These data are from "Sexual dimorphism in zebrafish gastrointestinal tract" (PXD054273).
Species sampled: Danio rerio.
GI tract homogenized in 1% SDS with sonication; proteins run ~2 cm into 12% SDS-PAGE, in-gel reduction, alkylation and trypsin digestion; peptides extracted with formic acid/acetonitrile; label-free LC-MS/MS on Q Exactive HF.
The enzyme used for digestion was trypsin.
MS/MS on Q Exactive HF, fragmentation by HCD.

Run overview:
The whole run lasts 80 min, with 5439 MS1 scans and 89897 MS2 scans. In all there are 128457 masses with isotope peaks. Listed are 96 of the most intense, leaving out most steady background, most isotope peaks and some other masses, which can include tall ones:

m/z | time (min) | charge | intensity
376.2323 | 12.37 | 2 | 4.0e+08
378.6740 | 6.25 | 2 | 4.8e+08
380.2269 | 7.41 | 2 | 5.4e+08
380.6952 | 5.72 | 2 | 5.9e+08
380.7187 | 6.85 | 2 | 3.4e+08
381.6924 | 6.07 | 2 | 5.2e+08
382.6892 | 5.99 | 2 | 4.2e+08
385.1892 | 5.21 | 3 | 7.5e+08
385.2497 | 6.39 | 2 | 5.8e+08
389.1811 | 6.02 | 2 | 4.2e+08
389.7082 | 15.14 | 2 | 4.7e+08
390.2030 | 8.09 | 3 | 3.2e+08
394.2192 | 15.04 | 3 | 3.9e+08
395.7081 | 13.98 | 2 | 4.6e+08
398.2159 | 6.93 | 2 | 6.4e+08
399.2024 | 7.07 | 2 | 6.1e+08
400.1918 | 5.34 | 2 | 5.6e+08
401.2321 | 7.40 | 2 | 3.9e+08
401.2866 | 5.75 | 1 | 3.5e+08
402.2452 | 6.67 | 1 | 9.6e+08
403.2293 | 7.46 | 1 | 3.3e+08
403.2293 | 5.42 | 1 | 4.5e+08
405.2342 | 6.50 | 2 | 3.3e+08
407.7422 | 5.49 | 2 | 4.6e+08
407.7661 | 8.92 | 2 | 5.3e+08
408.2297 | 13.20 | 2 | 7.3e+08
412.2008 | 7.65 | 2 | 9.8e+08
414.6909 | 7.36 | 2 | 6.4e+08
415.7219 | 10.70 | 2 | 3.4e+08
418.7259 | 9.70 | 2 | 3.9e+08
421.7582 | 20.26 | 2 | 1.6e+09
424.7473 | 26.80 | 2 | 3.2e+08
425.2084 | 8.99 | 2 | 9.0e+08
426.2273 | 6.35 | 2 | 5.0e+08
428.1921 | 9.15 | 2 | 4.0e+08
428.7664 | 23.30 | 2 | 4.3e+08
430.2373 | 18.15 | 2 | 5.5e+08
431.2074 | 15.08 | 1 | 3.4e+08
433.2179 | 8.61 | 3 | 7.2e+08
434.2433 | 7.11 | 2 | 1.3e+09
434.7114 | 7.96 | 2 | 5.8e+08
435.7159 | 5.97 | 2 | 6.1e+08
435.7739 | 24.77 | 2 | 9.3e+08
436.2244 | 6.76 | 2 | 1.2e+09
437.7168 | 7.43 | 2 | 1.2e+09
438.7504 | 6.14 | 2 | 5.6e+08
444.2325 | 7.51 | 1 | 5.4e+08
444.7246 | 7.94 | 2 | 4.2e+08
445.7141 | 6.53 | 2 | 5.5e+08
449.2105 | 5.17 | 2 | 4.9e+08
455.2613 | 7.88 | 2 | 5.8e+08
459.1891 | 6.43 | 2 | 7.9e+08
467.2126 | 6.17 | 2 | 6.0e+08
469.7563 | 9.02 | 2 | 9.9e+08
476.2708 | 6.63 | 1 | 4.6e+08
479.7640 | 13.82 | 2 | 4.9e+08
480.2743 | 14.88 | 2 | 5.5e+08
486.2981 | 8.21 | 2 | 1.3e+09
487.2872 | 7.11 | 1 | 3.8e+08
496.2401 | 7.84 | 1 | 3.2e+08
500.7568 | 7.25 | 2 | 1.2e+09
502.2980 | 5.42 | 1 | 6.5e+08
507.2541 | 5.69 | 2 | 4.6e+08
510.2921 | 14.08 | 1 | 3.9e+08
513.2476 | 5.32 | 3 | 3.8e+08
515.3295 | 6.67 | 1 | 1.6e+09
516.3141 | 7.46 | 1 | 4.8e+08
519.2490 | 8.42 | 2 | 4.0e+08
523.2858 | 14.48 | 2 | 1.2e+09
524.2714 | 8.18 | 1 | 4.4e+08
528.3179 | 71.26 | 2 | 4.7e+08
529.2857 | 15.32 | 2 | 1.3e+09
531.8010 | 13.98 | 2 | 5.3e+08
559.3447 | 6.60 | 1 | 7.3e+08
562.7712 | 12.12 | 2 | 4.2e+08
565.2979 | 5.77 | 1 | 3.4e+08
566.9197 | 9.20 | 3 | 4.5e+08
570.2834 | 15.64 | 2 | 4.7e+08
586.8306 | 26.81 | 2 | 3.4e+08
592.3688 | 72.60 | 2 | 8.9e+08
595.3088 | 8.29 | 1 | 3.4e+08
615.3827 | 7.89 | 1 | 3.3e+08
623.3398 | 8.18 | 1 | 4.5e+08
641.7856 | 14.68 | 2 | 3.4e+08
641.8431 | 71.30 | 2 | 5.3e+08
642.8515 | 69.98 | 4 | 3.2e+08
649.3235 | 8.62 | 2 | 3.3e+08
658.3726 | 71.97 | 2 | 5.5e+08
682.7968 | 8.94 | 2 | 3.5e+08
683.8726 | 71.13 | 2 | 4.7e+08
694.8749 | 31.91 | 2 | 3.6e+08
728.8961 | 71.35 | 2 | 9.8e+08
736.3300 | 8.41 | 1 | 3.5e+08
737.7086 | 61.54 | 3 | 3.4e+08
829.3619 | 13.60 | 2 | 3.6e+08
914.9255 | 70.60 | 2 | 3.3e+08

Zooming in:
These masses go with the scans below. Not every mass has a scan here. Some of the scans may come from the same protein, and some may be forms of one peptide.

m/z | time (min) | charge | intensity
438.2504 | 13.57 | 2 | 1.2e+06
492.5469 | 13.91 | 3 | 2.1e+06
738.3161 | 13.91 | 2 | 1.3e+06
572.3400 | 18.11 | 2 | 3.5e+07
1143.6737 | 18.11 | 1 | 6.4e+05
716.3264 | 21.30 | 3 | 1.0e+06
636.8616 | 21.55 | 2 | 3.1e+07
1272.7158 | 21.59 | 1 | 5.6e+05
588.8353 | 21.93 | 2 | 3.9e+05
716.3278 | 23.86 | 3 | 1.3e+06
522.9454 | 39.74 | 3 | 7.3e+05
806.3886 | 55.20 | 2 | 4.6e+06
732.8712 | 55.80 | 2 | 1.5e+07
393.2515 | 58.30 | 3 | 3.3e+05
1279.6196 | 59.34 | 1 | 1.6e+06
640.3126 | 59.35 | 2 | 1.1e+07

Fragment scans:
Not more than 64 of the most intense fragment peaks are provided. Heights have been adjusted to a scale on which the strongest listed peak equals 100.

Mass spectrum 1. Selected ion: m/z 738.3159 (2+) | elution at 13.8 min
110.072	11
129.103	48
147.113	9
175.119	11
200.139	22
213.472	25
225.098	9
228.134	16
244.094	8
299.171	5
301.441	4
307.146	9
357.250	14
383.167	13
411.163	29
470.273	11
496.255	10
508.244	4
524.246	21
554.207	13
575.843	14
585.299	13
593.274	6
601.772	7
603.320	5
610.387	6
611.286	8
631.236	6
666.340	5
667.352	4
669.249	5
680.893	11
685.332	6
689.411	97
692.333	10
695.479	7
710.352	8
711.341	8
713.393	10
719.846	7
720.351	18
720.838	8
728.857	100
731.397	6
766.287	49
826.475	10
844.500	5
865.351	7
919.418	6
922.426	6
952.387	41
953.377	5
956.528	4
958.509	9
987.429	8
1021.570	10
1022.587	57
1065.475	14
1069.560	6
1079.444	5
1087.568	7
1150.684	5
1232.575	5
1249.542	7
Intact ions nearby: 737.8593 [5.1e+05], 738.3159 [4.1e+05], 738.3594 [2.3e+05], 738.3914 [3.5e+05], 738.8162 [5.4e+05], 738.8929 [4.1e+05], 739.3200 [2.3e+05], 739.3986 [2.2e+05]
ID: SADHISVPDSC(+57.02)C(+57.02)K
Chance of being right: 99%
Source protein: Tetraspanin (cd63, Q6P2T9)
Peak annotations: 110.072: H immonium; 129.103: y1-H2O; 147.113: y1; 307.146: y2; 383.167: a4; 411.163: b4; 496.255: a5; 524.246: b5; 554.207: y4; 593.274: b6-H2O; 601.772: y10(2+); 611.286: b6; 692.333: b7-H2O; 710.352: b7; 766.287: y6; 865.351: y7; 922.426: b9; 952.387: y8; 1065.475: y9

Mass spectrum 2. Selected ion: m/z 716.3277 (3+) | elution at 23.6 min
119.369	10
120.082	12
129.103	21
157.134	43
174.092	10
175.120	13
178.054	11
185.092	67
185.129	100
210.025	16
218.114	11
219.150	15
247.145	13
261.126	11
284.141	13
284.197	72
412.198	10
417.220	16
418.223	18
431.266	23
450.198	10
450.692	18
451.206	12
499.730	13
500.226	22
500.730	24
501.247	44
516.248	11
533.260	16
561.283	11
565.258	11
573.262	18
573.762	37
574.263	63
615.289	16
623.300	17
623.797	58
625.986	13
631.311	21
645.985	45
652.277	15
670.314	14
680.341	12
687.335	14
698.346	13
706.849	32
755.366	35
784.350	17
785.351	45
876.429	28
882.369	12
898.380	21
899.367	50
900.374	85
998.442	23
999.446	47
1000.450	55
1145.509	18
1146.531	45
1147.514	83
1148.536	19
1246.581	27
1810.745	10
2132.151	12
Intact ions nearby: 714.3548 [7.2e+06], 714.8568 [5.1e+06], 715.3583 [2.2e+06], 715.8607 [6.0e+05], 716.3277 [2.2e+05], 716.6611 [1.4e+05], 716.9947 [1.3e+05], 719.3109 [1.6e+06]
ID: no confident match

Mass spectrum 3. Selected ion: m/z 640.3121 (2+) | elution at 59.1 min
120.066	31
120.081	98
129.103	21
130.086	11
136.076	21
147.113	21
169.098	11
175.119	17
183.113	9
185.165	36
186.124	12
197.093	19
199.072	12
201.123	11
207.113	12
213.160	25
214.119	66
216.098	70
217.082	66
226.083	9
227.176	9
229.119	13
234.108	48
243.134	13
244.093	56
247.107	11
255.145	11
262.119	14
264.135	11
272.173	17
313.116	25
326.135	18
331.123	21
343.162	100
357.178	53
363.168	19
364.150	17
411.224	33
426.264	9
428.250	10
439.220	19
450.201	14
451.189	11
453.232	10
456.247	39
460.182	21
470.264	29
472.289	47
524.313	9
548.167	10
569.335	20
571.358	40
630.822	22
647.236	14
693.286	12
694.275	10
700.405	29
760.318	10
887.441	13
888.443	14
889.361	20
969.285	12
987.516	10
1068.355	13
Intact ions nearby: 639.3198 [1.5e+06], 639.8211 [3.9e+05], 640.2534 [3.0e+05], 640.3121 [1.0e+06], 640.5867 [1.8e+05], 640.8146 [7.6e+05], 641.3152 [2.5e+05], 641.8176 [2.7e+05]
ID: VNELLDQSFNT
Chance of being right: 99%
Source protein: Tetraspanin (cd63, Q6P2T9)
Peak annotations: 120.066: y1; 120.081: F immonium; 186.124: a2; 197.093: b2-NH3; 201.123: internal LD-CO; 214.119: b2; 216.098: y2-H2O; 217.082: y2-NH3; 226.083: internal NE-H2O; 227.176: internal LL; 229.119: internal LD; 234.108: y2; 243.134: internal EL; 244.093: internal NE; 262.119: internal FN; 313.116: internal DQS-H2O; 326.135: b3-NH3; 331.123: internal DQS; 343.162: b3; 357.178: internal NEL; 363.168: y3-H2O; 364.150: y3-NH3; 428.250: a4; 439.220: b4-NH3; 450.201: y4-H2O; 451.189: y4-NH3; 456.247: b4; 470.264: internal NELL; 569.335: b5; 693.286: y6-H2O; 694.275: y6-NH3

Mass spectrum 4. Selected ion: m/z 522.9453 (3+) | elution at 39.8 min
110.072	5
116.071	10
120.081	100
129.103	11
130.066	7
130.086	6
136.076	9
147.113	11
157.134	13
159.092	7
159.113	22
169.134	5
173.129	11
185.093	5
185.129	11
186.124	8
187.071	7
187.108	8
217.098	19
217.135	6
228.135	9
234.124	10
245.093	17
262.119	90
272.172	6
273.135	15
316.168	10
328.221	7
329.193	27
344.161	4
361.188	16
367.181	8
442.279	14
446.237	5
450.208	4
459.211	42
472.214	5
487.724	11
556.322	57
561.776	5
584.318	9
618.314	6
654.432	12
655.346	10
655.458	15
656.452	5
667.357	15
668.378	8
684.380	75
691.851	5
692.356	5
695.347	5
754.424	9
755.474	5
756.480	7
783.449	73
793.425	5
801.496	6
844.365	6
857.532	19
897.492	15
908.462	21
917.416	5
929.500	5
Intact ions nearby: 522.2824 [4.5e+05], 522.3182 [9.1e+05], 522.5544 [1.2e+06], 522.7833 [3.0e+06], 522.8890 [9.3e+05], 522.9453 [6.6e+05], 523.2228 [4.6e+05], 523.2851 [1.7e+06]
ID: LAFLAC(+57.02)HVAPTNPR
Chance of being right: 99%
Source protein: DNA replication licensing factor MCM6 (mcm6, A3KMS0)
Peak annotations: 110.072: H immonium; 120.081: F immonium; 157.134: a2; 185.129: b2; 272.172: y2; 446.237: y8(2+); 561.776: y10(2+); 584.318: y5; 618.314: y11(2+); 655.346: y6; 691.851: y12(2+); 692.356: y12(2+) 13C; 754.424: y7

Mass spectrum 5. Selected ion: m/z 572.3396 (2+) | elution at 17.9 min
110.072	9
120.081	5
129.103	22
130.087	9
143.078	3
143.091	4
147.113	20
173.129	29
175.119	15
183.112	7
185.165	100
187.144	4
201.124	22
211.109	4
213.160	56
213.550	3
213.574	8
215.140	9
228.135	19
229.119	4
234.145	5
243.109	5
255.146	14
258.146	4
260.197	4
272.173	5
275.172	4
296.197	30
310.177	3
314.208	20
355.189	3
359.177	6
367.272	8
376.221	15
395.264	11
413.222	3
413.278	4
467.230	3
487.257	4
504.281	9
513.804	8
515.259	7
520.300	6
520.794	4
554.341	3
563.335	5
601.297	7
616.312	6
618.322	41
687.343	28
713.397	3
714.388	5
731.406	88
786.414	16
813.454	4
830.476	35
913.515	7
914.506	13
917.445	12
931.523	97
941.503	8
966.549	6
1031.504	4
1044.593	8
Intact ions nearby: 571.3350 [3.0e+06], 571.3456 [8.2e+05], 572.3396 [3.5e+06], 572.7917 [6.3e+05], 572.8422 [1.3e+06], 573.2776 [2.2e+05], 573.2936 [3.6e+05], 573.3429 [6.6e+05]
ID: VLTVINQTQK
Chance of being right: 99%
Source protein: Large ribosomal subunit protein uL29 (rpl35, Q8JHJ1)
Peak annotations: 129.103: y1-H2O; 130.087: y1-NH3; 147.113: y1; 173.129: internal TV-CO; 183.112: internal TV-H2O; 185.165: a2; 187.144: internal LT-CO; 201.124: internal TV; 213.160: b2; 215.140: internal LT; 228.135: internal IN; 243.109: internal NQ; 258.146: y2-NH3; 275.172: y2; 296.197: b3-H2O; 314.208: b3; 376.221: y3; 395.264: b4-H2O; 413.278: b4; 487.257: y4-NH3; 504.281: y4; 513.804: y9-H2O(2+); 563.335: precursor-H2O(2+); 601.297: y5-NH3; 618.322: y5; 713.397: y6-H2O; 731.406: y6; 813.454: y7-NH3; 830.476: y7; 913.515: y8-H2O; 931.523: y8

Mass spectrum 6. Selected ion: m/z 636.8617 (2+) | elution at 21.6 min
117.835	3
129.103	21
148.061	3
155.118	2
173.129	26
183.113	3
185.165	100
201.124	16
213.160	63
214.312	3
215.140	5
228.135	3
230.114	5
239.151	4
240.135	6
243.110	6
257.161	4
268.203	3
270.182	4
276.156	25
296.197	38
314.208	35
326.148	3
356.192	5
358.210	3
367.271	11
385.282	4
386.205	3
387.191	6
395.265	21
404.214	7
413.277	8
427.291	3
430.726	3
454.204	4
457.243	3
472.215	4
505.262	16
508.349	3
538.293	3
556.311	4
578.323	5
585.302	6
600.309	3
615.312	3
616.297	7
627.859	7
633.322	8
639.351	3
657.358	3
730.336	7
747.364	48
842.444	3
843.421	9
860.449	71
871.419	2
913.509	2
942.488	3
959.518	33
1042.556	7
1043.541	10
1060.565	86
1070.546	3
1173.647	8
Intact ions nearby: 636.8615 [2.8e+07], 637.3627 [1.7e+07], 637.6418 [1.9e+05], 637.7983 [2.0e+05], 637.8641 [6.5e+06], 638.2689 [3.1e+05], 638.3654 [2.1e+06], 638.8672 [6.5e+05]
Against scan 5, the neutral mass is about 129.04 Da heavier. The peaks in common include that scan's b2, b3 and b4. Shifted by that mass: that scan's y1 to 276.156 (y2 here), y2 to 404.214 (y3 here), y3 to 505.262 (y4 here), y4 to 633.322 (y5 here), y5 to 747.364 (y6 here).
ID: VLTVINQTQKE
Chance of being right: 99%
Source protein: Large ribosomal subunit protein uL29 (rpl35, Q8JHJ1)
Peak annotations: 148.061: y1; 173.129: internal TV-CO; 183.113: internal TV-H2O; 185.165: a2; 201.124: internal TV; 213.160: b2; 215.140: internal LT; 228.135: internal IN; 230.114: internal QT; 243.110: internal NQ; 257.161: internal QK; 276.156: y2; 296.197: b3-H2O; 314.208: b3; 356.192: internal INQ; 358.210: internal TQK; 385.282: a4; 386.205: y3-H2O; 387.191: y3-NH3; 395.265: b4-H2O; 404.214: y3; 413.277: b4; 427.291: internal LTVI; 430.726: y7(2+); 457.243: internal INQT; 472.215: internal NQTQ; 505.262: y4; 508.349: b5-H2O; 578.323: y10-H2O(2+); 615.312: y5-H2O; 616.297: y5-NH3; 627.859: precursor-H2O(2+); 633.322: y5; 730.336: y6-NH3; 747.364: y6; 842.444: y7-H2O; 843.421: y7-NH3; 860.449: y7; 942.488: y8-NH3; 959.518: y8; 1042.556: y9-H2O; 1043.541: y9-NH3; 1060.565: y9; 1173.647: y10

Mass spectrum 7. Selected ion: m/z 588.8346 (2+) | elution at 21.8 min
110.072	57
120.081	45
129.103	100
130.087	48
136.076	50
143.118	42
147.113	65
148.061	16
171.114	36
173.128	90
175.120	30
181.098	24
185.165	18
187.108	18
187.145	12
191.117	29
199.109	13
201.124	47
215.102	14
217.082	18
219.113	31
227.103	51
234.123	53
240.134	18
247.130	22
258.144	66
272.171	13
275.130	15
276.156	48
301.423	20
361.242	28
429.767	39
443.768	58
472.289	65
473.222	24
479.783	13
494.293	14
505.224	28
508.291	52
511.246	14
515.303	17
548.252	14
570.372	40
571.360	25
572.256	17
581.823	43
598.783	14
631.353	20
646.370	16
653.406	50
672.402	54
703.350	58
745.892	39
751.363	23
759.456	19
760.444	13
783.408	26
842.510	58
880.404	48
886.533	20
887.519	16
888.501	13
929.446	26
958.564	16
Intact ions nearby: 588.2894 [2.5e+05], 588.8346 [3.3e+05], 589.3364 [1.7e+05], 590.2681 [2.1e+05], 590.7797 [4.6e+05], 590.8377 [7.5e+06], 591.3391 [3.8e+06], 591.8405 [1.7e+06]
ID: FAAQILKEEK
Chance of being right: 99%
Source protein: Uncharacterized protein LOC393348 (zgc:64106, A0A8M1PEE4)
Peak annotations: 120.081: F immonium; 129.103: y1-H2O; 130.087: y1-NH3; 147.113: y1; 191.117: a2; 219.113: b2; 258.144: y2-H2O; 276.156: y2; 479.783: y8(2+); 515.303: y9(2+); 646.370: y5; 759.456: y6; 887.519: y7; 958.564: y8

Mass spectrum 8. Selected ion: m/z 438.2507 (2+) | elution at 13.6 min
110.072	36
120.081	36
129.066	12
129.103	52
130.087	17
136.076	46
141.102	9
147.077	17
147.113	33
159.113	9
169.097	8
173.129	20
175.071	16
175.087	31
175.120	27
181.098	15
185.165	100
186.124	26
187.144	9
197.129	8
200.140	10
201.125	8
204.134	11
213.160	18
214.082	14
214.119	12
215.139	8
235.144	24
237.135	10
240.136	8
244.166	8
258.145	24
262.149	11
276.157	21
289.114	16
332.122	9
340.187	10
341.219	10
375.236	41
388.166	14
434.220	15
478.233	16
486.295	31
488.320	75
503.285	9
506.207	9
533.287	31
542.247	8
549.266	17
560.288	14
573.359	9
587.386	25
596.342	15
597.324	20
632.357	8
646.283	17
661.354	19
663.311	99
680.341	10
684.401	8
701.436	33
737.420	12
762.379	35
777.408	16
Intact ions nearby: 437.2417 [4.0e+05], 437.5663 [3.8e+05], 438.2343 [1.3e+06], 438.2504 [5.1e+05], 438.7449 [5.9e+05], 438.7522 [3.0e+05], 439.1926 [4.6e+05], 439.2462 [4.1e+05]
ID: SSNVILSR
Chance of being right: 99%
Source protein: Amino acid transporter heavy chain SLC3A1 (slc3a1, F1QEA9)
Peak annotations: 147.077: a2; 175.071: b2; 175.120: y1; 262.149: y2; 289.114: b3; 375.236: y3; 488.320: y4; 587.386: y5; 596.342: b6-H2O; 597.324: b6-NH3; 684.401: y6-NH3; 701.436: y6

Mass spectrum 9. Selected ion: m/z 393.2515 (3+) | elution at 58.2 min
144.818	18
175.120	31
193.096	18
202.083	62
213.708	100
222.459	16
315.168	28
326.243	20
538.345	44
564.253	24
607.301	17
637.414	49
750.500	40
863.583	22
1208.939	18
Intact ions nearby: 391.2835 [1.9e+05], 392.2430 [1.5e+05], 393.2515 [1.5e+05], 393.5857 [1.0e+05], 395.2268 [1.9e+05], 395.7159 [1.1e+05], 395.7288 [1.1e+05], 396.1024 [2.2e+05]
ID: ISNLLVLHLR
Chance of being right: 99%
Source protein: DNA replication licensing factor MCM6 (mcm6, A3KMS0)
Peak annotations: 175.120: y1; 202.083: internal SN; 315.168: b3; 326.243: internal LLV; 538.345: y4; 637.414: y5; 750.500: y6; 863.583: y7

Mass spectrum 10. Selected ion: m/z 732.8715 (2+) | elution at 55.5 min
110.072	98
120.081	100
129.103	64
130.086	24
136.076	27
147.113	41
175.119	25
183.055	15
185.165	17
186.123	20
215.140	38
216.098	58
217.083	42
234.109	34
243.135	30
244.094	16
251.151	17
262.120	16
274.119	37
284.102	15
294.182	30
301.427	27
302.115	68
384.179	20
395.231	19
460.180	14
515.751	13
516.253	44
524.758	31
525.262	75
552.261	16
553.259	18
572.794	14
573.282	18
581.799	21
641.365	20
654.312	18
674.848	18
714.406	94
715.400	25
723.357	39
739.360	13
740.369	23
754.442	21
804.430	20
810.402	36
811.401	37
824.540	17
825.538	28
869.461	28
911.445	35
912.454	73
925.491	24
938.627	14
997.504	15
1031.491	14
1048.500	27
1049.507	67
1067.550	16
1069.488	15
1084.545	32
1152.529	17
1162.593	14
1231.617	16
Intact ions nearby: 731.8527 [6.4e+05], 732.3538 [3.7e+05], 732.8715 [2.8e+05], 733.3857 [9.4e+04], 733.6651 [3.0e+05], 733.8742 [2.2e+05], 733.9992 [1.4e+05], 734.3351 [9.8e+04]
Against scan 3, the neutral mass is about 185.12 Da heavier. Recurring here: that scan's y2. Shifted by that mass: scan 3's b4 to 641.365 (b6 here), b5 to 754.442 (b7 here).
ID: GKVNELLDQSFNT
Chance of being right: 99%
Source protein: Tetraspanin (cd63, Q6P2T9)
Peak annotations: 120.081: F immonium; 186.123: b2; 216.098: y2-H2O; 217.083: y2-NH3; 234.109: y2; 641.365: b6; 754.442: b7; 869.461: b8; 1048.500: y9-H2O; 1067.550: b10-NH3; 1084.545: b10; 1231.617: b11

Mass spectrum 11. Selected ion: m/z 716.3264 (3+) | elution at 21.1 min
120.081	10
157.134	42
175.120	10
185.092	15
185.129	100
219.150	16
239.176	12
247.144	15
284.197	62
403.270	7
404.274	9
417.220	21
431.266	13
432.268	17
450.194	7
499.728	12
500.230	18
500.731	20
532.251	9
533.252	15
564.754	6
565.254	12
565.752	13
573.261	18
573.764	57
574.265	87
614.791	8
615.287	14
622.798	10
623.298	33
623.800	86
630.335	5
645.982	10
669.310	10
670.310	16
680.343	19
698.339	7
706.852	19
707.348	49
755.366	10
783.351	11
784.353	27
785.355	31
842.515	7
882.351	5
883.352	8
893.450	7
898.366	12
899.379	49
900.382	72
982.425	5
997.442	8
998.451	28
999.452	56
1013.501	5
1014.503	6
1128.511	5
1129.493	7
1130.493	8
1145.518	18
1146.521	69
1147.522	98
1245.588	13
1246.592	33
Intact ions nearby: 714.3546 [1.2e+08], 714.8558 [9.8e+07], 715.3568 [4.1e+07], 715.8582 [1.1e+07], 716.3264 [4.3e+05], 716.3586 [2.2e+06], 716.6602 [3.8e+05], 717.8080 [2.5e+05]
ID: none found

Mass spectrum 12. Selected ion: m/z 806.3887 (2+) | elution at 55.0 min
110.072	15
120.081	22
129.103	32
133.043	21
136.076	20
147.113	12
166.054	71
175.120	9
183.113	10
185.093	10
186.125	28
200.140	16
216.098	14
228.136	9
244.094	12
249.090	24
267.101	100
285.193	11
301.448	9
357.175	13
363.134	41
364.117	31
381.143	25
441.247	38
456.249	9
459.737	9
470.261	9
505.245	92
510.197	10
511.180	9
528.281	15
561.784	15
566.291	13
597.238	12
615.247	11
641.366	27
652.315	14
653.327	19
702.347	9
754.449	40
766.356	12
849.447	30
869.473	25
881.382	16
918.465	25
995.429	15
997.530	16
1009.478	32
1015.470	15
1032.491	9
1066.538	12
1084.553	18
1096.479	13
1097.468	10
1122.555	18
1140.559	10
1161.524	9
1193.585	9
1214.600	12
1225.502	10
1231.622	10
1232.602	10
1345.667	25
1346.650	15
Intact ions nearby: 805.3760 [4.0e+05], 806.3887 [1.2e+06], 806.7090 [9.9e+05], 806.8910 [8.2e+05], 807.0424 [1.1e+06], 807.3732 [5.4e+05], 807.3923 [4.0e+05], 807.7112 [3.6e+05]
Compared with scan 10, the neutral mass is about 147.03 Da heavier. Shared peaks include scan 10's b2, b6, b7, b8, b10 and b11. Moved by the same mass: scan 10's y2 to 381.143 (y3 here).
ID: GKVNELLDQSFNTM(+15.99)
Chance of being right: 99%
Source protein: Tetraspanin (cd63, Q6P2T9)
Peak annotations: 120.081: F immonium; 166.054: y1; 186.125: b2; 216.098: internal QS; 244.094: internal NE; 249.090: y2-H2O; 267.101: y2; 285.193: b3; 357.175: internal NEL; 363.134: y3-H2O; 364.117: y3-NH3; 381.143: y3; 456.249: internal VNEL; 470.261: internal NELL; 510.197: y4-H2O; 511.180: y4-NH3; 528.281: b5; 597.238: y5-H2O; 615.247: y5; 641.366: b6; 754.449: b7; 869.473: b8; 997.530: b9; 1066.538: b10-H2O; 1084.553: b10; 1214.600: b11-NH3; 1231.622: b11; 1345.667: b12

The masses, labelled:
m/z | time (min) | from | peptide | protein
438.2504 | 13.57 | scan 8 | SSNVILSR | slc3a1
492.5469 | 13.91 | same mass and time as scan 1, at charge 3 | SADHISVPDSC(+57.02)C(+57.02)K | cd63
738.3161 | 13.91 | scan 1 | SADHISVPDSC(+57.02)C(+57.02)K | cd63
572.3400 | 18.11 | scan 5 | VLTVINQTQK | rpl35
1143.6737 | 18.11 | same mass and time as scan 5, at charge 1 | VLTVINQTQK | rpl35
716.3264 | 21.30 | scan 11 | unassigned | -
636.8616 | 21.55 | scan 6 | VLTVINQTQKE | rpl35
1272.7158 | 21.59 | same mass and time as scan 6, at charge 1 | VLTVINQTQKE | rpl35
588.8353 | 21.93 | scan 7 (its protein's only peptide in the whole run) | FAAQILKEEK | Uncharacterized protein LOC393348 (A0A8M1PEE4) (rests on one peptide)
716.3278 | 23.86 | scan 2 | unassigned | -
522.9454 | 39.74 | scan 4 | LAFLAC(+57.02)HVAPTNPR | mcm6
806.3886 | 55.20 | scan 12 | GKVNELLDQSFNTM(+15.99) | cd63
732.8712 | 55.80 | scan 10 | GKVNELLDQSFNT | cd63
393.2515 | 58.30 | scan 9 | ISNLLVLHLR | mcm6
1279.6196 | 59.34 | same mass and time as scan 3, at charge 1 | VNELLDQSFNT | cd63
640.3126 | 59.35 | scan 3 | VNELLDQSFNT | cd63

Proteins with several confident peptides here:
- Scans 1, 3, 10 and 12: 4 peptides of Tetraspanin (cd63, Q6P2T9). These scans cover residues 107-120 and 156-168 of its 237 residues.
- Scans 4 and 9: 2 peptides of DNA replication licensing factor MCM6 (mcm6, A3KMS0). These scans cover residues 294-307 and 730-739 of its 830 residues.
- Scans 5 and 6: 2 peptides of Large ribosomal subunit protein uL29 (rpl35, Q8JHJ1). These scans cover residues 57-67 of its 123 residues.